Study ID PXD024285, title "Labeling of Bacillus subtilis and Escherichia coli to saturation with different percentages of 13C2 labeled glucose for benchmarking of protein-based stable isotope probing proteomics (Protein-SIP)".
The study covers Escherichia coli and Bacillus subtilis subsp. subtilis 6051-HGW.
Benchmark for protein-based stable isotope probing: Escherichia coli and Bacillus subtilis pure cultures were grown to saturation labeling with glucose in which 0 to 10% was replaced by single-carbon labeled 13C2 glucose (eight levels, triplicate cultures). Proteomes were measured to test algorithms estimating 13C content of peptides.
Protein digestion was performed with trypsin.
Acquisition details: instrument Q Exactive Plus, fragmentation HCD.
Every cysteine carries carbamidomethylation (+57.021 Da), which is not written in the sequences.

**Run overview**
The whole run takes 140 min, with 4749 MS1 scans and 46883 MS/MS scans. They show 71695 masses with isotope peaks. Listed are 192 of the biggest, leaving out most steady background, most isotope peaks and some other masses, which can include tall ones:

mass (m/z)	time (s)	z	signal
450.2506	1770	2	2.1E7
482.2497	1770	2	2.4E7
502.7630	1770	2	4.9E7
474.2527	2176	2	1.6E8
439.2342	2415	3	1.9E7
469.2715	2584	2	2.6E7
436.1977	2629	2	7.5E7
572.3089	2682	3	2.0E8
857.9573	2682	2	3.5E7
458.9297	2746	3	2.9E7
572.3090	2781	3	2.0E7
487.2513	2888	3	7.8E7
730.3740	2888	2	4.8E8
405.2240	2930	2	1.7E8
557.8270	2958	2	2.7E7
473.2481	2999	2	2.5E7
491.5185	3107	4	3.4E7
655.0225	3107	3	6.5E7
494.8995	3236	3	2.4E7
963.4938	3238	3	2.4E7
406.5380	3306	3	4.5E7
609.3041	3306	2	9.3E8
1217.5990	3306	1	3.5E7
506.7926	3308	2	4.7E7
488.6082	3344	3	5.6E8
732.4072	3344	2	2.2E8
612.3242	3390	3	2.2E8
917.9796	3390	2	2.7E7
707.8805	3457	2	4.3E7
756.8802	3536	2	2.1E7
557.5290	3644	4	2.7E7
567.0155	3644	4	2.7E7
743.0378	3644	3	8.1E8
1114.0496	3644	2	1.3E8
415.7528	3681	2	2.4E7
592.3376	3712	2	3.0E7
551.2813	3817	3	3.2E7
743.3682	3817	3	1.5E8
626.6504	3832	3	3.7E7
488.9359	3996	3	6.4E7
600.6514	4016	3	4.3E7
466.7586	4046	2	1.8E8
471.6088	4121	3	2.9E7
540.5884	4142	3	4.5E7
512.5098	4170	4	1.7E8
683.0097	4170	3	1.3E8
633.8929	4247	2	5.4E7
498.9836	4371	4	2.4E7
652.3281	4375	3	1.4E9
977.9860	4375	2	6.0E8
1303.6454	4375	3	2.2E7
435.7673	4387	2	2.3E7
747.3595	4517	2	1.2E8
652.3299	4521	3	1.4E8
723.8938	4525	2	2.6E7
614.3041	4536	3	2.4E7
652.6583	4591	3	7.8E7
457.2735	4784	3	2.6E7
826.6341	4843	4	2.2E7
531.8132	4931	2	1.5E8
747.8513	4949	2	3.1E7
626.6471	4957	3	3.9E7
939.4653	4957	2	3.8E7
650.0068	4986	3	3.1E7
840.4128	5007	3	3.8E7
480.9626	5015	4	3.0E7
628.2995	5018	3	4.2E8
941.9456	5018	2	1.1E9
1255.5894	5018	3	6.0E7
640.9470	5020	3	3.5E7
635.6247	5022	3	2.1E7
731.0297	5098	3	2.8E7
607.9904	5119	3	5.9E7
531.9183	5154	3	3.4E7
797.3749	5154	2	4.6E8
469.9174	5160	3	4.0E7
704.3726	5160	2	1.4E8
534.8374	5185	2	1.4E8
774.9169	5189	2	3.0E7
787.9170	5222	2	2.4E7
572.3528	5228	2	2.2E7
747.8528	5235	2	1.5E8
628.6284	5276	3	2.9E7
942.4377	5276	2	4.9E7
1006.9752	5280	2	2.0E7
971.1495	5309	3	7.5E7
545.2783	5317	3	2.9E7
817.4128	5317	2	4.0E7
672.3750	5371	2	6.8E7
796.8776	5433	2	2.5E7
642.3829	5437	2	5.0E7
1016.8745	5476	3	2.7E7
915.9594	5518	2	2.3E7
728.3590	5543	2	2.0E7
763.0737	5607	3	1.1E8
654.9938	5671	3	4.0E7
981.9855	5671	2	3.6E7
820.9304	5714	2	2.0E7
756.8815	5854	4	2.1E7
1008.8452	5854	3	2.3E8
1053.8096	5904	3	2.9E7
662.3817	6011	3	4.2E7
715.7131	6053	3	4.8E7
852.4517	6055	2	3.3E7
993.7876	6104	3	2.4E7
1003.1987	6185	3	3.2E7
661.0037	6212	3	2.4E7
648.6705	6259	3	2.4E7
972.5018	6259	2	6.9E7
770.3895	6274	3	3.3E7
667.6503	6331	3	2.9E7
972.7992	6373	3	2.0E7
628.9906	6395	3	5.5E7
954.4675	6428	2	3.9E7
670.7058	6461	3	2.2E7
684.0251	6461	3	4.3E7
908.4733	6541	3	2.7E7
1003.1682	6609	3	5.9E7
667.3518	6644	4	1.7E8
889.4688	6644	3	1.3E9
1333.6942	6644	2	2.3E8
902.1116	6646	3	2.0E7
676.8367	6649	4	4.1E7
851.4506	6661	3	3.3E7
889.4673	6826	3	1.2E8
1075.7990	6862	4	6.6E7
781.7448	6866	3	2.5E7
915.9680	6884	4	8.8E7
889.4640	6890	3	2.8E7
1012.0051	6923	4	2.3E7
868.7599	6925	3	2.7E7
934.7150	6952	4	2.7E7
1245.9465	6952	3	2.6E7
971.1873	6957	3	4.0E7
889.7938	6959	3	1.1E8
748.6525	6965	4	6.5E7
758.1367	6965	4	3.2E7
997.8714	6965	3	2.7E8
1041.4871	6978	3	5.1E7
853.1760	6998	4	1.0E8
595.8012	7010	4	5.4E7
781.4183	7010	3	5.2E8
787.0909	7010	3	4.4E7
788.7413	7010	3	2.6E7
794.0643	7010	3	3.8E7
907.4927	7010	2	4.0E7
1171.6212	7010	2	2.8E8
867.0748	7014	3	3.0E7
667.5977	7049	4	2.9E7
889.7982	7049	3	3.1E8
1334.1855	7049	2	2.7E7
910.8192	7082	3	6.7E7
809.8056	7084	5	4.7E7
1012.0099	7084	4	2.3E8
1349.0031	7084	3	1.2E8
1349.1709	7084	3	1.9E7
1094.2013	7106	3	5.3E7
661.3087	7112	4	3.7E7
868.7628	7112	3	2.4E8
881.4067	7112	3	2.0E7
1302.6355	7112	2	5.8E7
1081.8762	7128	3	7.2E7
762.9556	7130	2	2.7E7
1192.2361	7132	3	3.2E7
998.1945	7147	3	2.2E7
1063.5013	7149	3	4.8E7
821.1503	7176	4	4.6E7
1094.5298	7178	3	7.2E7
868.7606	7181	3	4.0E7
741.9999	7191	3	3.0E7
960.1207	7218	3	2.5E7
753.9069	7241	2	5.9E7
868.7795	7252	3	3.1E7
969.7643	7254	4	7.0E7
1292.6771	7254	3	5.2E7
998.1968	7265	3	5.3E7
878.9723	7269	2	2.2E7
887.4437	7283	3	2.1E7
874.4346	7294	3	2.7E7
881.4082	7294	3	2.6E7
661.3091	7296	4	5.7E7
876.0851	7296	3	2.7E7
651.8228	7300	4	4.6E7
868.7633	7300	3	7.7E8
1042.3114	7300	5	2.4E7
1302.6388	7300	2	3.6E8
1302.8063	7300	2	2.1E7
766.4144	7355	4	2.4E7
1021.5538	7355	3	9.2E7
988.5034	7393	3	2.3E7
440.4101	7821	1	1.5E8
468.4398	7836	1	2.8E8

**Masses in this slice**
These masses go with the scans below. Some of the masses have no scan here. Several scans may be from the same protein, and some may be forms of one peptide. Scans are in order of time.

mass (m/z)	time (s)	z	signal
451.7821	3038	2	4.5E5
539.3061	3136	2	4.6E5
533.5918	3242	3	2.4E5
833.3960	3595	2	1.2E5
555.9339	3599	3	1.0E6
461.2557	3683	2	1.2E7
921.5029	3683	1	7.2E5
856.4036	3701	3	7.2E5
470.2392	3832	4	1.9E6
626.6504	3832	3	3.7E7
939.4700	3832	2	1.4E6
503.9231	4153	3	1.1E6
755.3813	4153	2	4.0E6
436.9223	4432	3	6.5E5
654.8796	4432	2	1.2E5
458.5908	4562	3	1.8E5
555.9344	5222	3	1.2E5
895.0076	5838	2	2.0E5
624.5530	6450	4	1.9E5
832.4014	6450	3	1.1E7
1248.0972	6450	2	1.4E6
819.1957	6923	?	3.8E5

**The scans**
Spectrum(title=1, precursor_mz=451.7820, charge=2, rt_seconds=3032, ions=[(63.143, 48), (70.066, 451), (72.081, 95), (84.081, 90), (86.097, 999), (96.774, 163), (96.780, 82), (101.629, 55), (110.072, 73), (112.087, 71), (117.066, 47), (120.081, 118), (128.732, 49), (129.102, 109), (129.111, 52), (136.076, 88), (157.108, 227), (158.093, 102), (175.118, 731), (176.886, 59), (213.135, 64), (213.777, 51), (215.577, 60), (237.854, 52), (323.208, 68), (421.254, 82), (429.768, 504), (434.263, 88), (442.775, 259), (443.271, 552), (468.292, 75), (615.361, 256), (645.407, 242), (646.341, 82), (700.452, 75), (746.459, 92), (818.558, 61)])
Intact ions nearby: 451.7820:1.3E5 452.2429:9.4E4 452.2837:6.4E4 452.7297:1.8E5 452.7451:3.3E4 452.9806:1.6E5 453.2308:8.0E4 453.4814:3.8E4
Matched peaks:
175.118	y1+
645.407	y5+
323.208	y5++
746.459	y6+
468.292	b4+
615.361	b5+
157.108	y1-H2O+
158.093	y1-NH3+
129.111	a1+
442.775	prec-H2O++
443.271	prec-NH3++
70.066	immonium P
86.097	immonium L/I
112.087	immonium R-NH3
120.081	immonium F
Best hit: RTPLFIR
How sure: near certain, 98%

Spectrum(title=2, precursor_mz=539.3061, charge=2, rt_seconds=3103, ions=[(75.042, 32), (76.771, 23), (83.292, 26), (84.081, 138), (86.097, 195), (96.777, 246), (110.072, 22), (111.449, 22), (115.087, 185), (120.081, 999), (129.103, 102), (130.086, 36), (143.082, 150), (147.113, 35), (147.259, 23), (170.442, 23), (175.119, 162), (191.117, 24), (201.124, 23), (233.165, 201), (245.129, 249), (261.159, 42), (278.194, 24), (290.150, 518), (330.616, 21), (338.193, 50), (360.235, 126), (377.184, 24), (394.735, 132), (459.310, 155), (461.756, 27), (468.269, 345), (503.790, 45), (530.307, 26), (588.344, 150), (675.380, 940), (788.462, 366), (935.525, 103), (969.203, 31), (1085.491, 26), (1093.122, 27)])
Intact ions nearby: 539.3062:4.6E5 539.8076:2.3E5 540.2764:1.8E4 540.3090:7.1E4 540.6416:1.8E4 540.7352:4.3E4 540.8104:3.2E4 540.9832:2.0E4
Matched peaks:
175.119	y1+
360.235	y3+
588.344	y5+
675.380	y6+
338.193	y6++
788.462	y7+
394.735	y7++
935.525	y8+
468.269	y8++
503.790	y9++
143.082	b2+
290.150	b3+
115.087	a2+
201.124	int. LS
233.165	int. FL-CO
261.159	int. FL
84.081	immonium K-NH3
86.097	immonium L/I
120.081	immonium F
Best hit: AAFLSEVGKR
How sure: near certain, 99%

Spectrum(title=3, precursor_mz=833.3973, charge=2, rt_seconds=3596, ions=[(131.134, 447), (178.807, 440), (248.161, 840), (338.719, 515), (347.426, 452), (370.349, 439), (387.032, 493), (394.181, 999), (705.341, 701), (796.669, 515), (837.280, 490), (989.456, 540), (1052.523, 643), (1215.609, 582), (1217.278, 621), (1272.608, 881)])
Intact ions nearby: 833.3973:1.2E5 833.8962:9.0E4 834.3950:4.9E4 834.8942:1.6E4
Matched peaks:
248.161	y2+
1052.523	y9+
1215.609	y10+
1272.608	y11+
705.341	y12++
394.181	b5+
989.456	b10+
Best hit: GAGAHGYFEVTNDVTK
How sure: very likely, 90%

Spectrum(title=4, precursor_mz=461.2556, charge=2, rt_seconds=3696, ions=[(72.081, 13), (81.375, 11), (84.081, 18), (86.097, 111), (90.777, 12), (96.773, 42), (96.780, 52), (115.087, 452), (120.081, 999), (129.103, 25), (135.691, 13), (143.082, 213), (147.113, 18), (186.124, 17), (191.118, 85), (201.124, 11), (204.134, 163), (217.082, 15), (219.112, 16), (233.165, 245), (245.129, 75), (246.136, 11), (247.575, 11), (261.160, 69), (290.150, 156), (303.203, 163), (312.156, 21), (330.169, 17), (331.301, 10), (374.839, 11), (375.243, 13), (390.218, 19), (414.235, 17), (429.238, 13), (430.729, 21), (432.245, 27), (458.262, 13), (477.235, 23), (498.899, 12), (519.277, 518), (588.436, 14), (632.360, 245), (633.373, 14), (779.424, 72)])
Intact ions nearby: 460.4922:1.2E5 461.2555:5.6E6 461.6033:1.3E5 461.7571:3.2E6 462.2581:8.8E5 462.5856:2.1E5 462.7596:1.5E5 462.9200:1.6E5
Relative to scan 2, this peptide measures about 156.10 Da lighter. The peaks in common include scan 2's b2+ and b3+. Moved by the same mass: scan 2's y3+ to 204.134 (y2+ here), y5+ to 432.245 (y4+ here), y6+ to 519.277 (y5+ here), y7+ to 632.360 (y6+ here), y8+ to 779.424 (y7+ here).
Matched peaks:
147.113	y1+
204.134	y2+
303.203	y3+
432.245	y4+
519.277	y5+
632.360	y6+
779.424	y7+
390.218	y7++
143.082	b2+
290.150	b3+
129.103	y1-H2O+
186.124	y2-H2O+
414.235	y4-H2O+
115.087	a2+
191.118	int. AF-CO
201.124	int. LS
217.082	int. SE
219.112	int. AF
233.165	int. FL-CO
261.160	int. FL
477.235	int. FLSE
72.081	immonium V
84.081	immonium K-NH3
86.097	immonium L/I
120.081	immonium F
Best hit: AAFLSEVGK
How sure: near certain, 99%

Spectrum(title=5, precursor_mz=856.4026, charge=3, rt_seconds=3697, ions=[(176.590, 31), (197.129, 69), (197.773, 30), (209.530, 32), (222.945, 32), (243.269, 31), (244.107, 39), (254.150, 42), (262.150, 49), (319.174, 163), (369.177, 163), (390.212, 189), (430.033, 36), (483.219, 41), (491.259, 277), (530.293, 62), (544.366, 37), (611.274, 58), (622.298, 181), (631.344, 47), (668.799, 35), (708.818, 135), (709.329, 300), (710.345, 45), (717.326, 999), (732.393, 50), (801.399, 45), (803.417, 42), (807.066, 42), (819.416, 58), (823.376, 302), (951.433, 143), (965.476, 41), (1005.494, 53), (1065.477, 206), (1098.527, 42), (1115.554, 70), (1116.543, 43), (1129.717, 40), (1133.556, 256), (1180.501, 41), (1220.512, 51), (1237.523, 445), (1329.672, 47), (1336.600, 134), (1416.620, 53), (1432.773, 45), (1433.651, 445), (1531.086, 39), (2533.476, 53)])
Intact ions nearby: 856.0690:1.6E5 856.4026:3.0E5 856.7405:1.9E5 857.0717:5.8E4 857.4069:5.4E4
Matched peaks:
262.150	y2+
319.174	y3+
390.212	y4+
491.259	y5+
622.298	y6+
709.329	y7+
823.376	y8+
951.433	y9+
1065.477	y10+
1180.501	y11+
1237.523	y12+
1336.600	y13+
668.799	y13++
1433.651	y14+
717.326	y14++
530.293	b5+
631.344	b6+
732.393	b7+
819.416	b8+
1005.494	b9+
1133.556	b11+
1329.672	b13+
1220.512	y12-NH3+
1416.620	y14-NH3+
708.818	y14-NH3++
801.399	b8-H2O+
1115.554	b11-H2O+
1116.543	b11-NH3+
197.129	int. PV
244.107	int. WG
254.150	int. PVG
369.177	int. PVGD
483.219	int. PVGDN
611.274	int. PVGDNQ
Best hit: SSNKLTTSWGAPVGDNQNSMTAGSR isolated at M+1
How sure: near certain, 99%

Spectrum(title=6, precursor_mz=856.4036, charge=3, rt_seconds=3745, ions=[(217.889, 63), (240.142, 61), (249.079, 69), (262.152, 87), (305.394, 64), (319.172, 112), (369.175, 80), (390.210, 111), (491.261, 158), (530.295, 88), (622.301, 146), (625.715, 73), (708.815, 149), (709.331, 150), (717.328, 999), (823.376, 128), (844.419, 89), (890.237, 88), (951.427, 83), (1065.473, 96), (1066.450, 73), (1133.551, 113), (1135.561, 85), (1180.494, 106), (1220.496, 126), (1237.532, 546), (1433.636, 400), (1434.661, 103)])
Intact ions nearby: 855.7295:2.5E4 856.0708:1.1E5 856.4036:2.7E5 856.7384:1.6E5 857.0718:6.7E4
Matched peaks:
262.152	y2+
319.172	y3+
390.210	y4+
491.261	y5+
622.301	y6+
709.331	y7+
823.376	y8+
951.427	y9+
1065.473	y10+
1180.494	y11+
1237.532	y12+
1433.636	y14+
717.328	y14++
530.295	b5+
1133.551	b11+
1220.496	y12-NH3+
708.815	y14-NH3++
369.175	int. PVGD
Best hit: SSNKLTTSWGAPVGDNQNSMTAGSR isolated at M+1
How sure: near certain, 99%

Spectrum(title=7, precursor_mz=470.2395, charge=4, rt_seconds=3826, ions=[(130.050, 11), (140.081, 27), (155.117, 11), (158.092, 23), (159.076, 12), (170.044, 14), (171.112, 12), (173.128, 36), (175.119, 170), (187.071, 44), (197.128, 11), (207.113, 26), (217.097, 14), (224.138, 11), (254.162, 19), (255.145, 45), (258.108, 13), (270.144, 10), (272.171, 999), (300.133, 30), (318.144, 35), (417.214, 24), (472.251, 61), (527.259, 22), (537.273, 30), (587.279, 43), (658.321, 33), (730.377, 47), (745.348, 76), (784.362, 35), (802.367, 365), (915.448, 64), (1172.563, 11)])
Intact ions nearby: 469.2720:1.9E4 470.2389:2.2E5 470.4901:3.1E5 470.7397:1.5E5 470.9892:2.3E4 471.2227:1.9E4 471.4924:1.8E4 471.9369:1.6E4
Matched peaks:
175.119	y1+
272.171	y2+
537.273	y10++
658.321	y12++
158.092	y1-NH3+
254.162	y2-H2O+
255.145	y2-NH3+
217.097	b2-H2O+
318.144	b3-H2O+
417.214	b4-H2O+
207.113	a2+
159.076	int. SA
171.112	int. VA
187.071	int. GE
258.108	int. AGE
472.251	int. DTVR
Best hit: FSTVAGELGSADTVRDPR
How sure: toss-up, 60%

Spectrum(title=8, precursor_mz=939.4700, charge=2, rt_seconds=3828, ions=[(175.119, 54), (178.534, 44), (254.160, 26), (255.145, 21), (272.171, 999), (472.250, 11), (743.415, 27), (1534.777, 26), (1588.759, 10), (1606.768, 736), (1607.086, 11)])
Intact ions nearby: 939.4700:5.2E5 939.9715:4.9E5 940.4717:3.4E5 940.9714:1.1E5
Matched peaks:
175.119	y1+
272.171	y2+
743.415	y6+
1606.768	b16+
254.160	y2-H2O+
255.145	y2-NH3+
1588.759	b16-H2O+
472.250	int. DTVR
Best hit: FSTVAGELGSADTVRDPR
How sure: toss-up, 60%

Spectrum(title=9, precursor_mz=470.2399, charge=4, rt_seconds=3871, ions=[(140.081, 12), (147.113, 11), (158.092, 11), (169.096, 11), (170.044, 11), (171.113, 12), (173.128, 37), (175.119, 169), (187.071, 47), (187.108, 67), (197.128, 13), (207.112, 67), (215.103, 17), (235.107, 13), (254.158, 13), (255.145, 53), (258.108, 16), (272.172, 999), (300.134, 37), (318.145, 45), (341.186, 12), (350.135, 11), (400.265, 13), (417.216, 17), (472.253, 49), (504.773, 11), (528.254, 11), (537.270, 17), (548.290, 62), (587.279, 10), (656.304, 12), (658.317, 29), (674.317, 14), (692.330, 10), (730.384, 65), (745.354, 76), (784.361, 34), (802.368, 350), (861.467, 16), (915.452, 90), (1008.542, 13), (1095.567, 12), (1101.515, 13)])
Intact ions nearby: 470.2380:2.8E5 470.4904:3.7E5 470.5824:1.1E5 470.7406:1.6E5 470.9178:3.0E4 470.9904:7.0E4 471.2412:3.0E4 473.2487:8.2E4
Matched peaks:
175.119	y1+
272.172	y2+
537.270	y10++
235.107	b2+
692.330	b7+
158.092	y1-NH3+
255.145	y2-NH3+
318.145	b3-H2O+
417.216	b4-H2O+
674.317	b7-H2O+
207.112	a2+
171.113	int. VA
187.071	int. GE
258.108	int. AGE
472.253	int. DTVR
Best hit: FSTVAGELGSADTVRDPR
How sure: very likely, 90%

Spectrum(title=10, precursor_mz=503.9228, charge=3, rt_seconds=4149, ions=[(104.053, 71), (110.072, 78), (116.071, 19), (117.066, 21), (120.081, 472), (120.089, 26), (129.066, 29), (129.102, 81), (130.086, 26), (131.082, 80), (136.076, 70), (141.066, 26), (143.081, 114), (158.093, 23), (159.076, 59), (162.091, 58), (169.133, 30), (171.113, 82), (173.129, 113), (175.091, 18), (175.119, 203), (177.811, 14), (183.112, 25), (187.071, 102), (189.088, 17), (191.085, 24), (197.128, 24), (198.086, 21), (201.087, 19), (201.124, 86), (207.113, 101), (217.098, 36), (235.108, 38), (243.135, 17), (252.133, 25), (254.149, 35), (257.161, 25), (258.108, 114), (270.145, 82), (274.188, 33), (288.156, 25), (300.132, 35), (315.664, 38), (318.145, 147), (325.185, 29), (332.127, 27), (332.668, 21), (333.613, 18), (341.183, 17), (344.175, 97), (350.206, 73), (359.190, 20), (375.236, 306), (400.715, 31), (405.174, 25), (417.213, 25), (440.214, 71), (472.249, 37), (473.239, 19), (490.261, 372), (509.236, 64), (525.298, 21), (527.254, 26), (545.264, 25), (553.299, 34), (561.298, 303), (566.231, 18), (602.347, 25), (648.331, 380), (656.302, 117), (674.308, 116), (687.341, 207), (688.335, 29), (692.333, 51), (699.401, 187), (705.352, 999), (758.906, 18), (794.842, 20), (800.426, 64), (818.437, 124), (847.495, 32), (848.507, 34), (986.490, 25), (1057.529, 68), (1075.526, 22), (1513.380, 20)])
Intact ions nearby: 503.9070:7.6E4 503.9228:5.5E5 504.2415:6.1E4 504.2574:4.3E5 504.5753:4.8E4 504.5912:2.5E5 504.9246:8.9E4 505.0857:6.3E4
Compared with scan 9, the neutral mass is about 368.18 Da lighter. Shared peaks include that scan's b2+, b7+ and y1+.
Matched peaks:
175.119	y1+
274.188	y2+
375.236	y3+
490.261	y4+
561.298	y5+
648.331	y6+
705.352	y7+
818.437	y8+
1075.526	y11+
235.108	b2+
692.333	b7+
158.093	y1-NH3+
257.161	y2-NH3+
472.249	y4-H2O+
473.239	y4-NH3+
315.664	y6-H2O++
687.341	y7-H2O+
688.335	y7-NH3+
344.175	y7-H2O++
800.426	y8-H2O+
400.715	y8-H2O++
986.490	y10-H2O+
1057.529	y11-H2O+
217.098	b2-H2O+
318.145	b3-H2O+
417.213	b4-H2O+
674.308	b7-H2O+
207.113	a2+
129.066	int. AG
131.082	int. SA-CO
141.066	int. SA-H2O
159.076	int. SA
171.113	int. VA
173.129	int. TV-CO
183.112	int. TV-H2O
187.071	int. GE
189.088	int. ST
201.124	int. TV
243.135	int. EL
258.108	int. AGE
270.145	int. STV-H2O
288.156	int. STV
359.190	int. STVA
120.081	immonium F
Best hit: FSTVAGELGSADTVR
How sure: near certain, 99%
Probable co-eluting peptide: MAEAYNMPVENIK (3+), giving b3+ 332.127, b5+ 566.231, y5+ 602.347, y6+ 699.401

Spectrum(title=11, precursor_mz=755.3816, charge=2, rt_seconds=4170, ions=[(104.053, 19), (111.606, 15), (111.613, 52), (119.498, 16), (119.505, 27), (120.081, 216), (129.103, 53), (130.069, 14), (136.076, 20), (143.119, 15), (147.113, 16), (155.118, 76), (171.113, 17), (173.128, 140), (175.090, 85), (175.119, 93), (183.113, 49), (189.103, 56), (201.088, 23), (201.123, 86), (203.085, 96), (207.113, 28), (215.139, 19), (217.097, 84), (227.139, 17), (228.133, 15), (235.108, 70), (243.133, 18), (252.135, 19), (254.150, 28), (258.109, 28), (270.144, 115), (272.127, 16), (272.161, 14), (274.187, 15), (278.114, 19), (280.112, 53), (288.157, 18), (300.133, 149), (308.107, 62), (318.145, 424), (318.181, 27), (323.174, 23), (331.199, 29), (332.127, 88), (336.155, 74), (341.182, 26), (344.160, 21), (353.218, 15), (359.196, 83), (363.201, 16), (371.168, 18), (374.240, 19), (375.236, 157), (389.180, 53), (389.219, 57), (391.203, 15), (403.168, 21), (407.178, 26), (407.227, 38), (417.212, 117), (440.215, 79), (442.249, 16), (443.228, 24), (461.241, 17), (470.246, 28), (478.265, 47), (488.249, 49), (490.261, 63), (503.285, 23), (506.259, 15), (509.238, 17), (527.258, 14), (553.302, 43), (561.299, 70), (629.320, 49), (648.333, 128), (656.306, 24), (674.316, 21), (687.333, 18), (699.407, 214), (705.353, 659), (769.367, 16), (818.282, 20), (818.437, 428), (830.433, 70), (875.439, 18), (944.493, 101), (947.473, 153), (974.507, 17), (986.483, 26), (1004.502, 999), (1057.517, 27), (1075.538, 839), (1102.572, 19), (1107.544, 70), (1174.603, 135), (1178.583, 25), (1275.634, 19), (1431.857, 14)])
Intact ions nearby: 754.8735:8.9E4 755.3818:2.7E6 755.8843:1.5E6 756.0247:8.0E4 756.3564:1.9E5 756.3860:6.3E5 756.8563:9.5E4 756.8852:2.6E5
Same neutral mass as scan 10, in a different charge state and at about the same time. Shared peaks include scan 10's y2+, y3+, y4+, y5+, y6+, y7+, y8+ and y11+.
Matched peaks:
175.119	y1+
274.187	y2+
375.236	y3+
490.261	y4+
561.299	y5+
648.333	y6+
705.353	y7+
818.437	y8+
947.473	y9+
1004.502	y10+
1075.538	y11+
1174.603	y12+
235.108	b2+
336.155	b3+
506.259	b5+
687.333	y7-H2O+
986.483	y10-H2O+
1057.517	y11-H2O+
629.320	y13-H2O++
217.097	b2-H2O+
318.145	b3-H2O+
417.212	b4-H2O+
488.249	b5-H2O+
674.316	b7-H2O+
207.113	a2+
478.265	a5+
143.119	int. VA-CO
171.113	int. VA
173.128	int. TV-CO
183.113	int. TV-H2O
201.123	int. TV
215.139	int. EL-CO
228.133	int. VAG
243.133	int. EL
254.150	int. TVA-H2O
258.109	int. AGE
270.144	int. STV-H2O
272.161	int. TVA
288.157	int. STV
120.081	immonium F
Best hit: FSTVAGELGSADTVR
How sure: near certain, 99%
Probable co-eluting peptide: MAEAYNMPVENIK (2+), giving y1+ 147.113, b2+ 203.085, b3+ 332.127, y3+ 374.240, b4+ 403.168, y4+ 503.285, y6+ 699.407, y8+ 944.493, y9+ 1107.544, y10+ 1178.583

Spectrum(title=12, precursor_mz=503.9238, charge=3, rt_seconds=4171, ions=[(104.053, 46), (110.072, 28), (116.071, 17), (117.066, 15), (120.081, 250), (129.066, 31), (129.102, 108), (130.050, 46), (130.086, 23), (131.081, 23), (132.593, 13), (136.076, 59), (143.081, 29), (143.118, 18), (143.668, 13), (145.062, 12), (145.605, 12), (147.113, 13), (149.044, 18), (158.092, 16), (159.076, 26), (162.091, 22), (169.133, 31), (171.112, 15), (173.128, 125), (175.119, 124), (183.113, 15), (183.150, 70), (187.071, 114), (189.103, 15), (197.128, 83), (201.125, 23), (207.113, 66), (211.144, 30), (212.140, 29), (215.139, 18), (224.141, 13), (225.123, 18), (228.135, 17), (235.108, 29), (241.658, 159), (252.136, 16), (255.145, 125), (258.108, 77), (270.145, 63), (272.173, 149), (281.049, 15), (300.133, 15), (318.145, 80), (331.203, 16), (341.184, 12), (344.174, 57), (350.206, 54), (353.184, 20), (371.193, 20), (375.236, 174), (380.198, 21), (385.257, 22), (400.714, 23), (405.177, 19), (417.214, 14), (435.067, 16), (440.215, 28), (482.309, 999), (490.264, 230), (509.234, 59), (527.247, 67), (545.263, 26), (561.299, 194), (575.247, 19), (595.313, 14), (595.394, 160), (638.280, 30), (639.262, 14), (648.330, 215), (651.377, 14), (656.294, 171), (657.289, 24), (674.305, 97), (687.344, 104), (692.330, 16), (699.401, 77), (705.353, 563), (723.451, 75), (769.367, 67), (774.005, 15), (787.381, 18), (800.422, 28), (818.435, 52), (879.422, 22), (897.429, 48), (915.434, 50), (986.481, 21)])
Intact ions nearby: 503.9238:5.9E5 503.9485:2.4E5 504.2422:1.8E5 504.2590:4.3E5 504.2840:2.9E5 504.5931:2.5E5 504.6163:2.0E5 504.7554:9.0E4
Same neutral mass as scan 11, at another charge and at about the same time. The peaks in common include scan 11's b2+, y1+, y3+, y4+, y5+, y6+, y7+ and y8+.
Matched peaks:
175.119	y1+
375.236	y3+
490.264	y4+
561.299	y5+
648.330	y6+
705.353	y7+
353.184	y7++
818.435	y8+
235.108	b2+
692.330	b7+
158.092	y1-NH3+
687.344	y7-H2O+
344.174	y7-H2O++
800.422	y8-H2O+
400.714	y8-H2O++
318.145	b3-H2O+
417.214	b4-H2O+
207.113	a2+
228.135	int. VAG
258.108	int. AGE
371.193	int. AGEL
120.081	immonium F
Best hit: FSTVAGELGSADTVR
How sure: near certain, 99%
Probable co-eluting peptide: ETKGEELQLPLPR (3+), giving y2+ 272.173, y3+ 385.257, y4+ 482.309, y5+ 595.394, y6+ 723.451, b7+ 787.381

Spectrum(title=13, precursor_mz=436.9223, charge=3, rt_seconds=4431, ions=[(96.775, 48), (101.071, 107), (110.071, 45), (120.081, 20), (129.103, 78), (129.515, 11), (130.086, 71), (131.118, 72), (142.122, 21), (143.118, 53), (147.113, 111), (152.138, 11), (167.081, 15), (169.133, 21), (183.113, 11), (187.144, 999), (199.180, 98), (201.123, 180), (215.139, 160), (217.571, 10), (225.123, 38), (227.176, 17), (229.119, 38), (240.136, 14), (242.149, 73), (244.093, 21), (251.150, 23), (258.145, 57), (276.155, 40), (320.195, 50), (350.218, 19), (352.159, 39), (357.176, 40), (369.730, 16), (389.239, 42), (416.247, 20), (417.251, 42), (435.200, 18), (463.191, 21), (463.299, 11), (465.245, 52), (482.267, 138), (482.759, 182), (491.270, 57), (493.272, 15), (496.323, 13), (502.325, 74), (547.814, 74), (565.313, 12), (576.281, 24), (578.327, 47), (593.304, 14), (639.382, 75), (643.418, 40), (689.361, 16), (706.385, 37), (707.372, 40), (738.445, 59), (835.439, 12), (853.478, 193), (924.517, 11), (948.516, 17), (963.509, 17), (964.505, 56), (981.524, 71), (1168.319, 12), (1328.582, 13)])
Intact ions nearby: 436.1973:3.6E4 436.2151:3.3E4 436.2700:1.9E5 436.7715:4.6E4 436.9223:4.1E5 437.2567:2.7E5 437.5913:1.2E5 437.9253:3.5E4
Matched peaks:
147.113	y1+
276.155	y2+
389.239	y3+
502.325	y4+
639.382	y5+
320.195	y5++
738.445	y6+
369.730	y6++
853.478	y7+
491.270	y8++
547.814	y9++
215.139	b2+
129.103	y1-H2O+
130.086	y1-NH3+
258.145	y2-H2O+
964.505	y8-NH3+
482.267	y8-H2O++
482.759	y8-NH3++
187.144	a2+
199.180	int. LI-CO
227.176	int. LI
242.149	int. IQ
244.093	int. QD
251.150	int. HL
350.218	int. VHL
352.159	int. DVH
357.176	int. IQD
463.299	int. VHLL
465.245	int. DVHL
101.071	immonium Q
110.071	immonium H
Best hit: TLIQDVHLLEK
How sure: near certain, 99%

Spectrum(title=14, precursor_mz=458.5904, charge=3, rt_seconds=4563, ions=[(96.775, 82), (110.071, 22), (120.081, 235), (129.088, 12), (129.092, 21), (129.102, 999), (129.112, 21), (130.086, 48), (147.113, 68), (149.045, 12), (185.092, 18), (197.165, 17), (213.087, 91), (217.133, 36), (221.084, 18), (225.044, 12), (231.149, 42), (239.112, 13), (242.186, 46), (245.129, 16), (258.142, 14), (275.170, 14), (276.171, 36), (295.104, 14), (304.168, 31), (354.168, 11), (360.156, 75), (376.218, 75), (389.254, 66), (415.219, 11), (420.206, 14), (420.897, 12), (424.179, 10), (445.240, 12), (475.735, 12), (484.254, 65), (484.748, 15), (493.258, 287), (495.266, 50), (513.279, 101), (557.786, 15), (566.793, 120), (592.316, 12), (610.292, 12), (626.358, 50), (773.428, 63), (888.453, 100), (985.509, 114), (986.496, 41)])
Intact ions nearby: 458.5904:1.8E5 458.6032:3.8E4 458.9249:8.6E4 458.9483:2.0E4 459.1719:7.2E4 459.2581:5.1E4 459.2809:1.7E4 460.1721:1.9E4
Matched peaks:
147.113	y1+
275.170	y2+
376.218	y3+
513.279	y4+
626.358	y5+
773.428	y6+
888.453	y7+
985.509	y8+
493.258	y8++
566.793	y9++
420.897	y10+++
242.186	b2+
389.254	b3+
129.102	y1-H2O+
130.086	y1-NH3+
258.142	y2-NH3+
495.266	y4-H2O+
484.254	y8-H2O++
484.748	y8-NH3++
557.786	y9-H2O++
185.092	int. PD-CO
213.087	int. PD
217.133	int. FP-CO
239.112	int. HT
245.129	int. FP
276.171	int. KF
360.156	int. FPD
110.071	immonium H
120.081	immonium F
Best hit: IKFPDFIHTQK
How sure: near certain, 99%

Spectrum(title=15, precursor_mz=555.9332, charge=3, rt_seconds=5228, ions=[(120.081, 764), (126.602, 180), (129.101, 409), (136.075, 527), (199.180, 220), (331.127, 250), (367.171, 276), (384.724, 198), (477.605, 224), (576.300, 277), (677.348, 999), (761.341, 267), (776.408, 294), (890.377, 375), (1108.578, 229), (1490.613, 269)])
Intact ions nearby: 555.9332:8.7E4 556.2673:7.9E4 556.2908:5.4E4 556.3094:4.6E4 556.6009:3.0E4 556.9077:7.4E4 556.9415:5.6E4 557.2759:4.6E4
Matched peaks:
576.300	y5+
677.348	y6+
776.408	y7+
761.341	b8+
890.377	b9+
129.101	y1-H2O+
331.127	int. TND
120.081	immonium F
136.075	immonium Y
Best hit: GAGAHGYFEVTNDVTK
How sure: very likely, 90%

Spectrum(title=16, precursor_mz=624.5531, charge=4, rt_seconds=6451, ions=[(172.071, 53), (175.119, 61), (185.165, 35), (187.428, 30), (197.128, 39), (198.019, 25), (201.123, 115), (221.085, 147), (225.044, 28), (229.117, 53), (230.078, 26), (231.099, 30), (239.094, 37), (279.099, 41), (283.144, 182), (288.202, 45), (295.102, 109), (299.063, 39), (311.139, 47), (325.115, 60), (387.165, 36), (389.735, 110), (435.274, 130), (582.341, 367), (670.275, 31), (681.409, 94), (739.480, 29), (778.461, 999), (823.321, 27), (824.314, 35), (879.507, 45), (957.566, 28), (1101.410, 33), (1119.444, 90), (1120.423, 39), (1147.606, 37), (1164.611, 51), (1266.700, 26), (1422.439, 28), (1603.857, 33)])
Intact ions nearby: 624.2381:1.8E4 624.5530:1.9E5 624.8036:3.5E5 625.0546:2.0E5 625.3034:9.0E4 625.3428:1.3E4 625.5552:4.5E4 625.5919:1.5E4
Matched peaks:
175.119	y1+
288.202	y2+
435.274	y3+
582.341	y4+
681.409	y5+
778.461	y6+
389.735	y6++
879.507	y7+
1164.611	y10+
311.139	b2+
670.275	b5+
1147.606	y10-NH3+
823.321	b7-H2O+
824.314	b7-NH3+
1101.410	b9-H2O+
283.144	a2+
172.071	int. GN
197.128	int. PV
201.123	int. DI-CO
229.117	int. DI
231.099	int. TE
279.099	int. YD
387.165	int. GNNT
Best hit: FYTEEGNYDIVGNNTPVFFIR
How sure: near certain, 99%

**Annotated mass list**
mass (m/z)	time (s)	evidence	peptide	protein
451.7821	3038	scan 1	RTPLFIR	katA
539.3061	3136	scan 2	AAFLSEVGKR	katA
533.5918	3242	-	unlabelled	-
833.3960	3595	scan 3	GAGAHGYFEVTNDVTK	katA
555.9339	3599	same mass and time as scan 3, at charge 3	GAGAHGYFEVTNDVTK	katA
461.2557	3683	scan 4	AAFLSEVGK	katA
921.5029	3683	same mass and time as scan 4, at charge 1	AAFLSEVGK	katA
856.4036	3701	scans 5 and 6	SSNKLTTSWGAPVGDNQNSMTAGSR isolated at M+1	katA
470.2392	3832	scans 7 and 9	FSTVAGELGSADTVRDPR	katA
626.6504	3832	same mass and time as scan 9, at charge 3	FSTVAGELGSADTVRDPR	katA
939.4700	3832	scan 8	FSTVAGELGSADTVRDPR (uncertain)	katA, if the peptide is right
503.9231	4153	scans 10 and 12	FSTVAGELGSADTVR	katA
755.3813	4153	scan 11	FSTVAGELGSADTVR	katA
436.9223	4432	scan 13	TLIQDVHLLEK	katA
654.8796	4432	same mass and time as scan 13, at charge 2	TLIQDVHLLEK	katA
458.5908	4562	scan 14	IKFPDFIHTQK	katA
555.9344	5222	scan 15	GAGAHGYFEVTNDVTK	katA
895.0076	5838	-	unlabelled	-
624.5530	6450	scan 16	FYTEEGNYDIVGNNTPVFFIR	katA
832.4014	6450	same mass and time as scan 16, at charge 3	FYTEEGNYDIVGNNTPVFFIR	katA
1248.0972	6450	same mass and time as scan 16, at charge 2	FYTEEGNYDIVGNNTPVFFIR	katA
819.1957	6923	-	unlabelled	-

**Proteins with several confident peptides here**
- Scans 1, 2, 3, 4, 5, 6, 9, 10, 11, 12, 13, 14, 15 and 16: 10 peptides of Vegetative catalase (katA, P26901). These scans cover residues 2-26, 29-39, 57-72, 76-109, 115-135 and 138-148 of its 483 residues. Scans 7 and 8 may belong here too.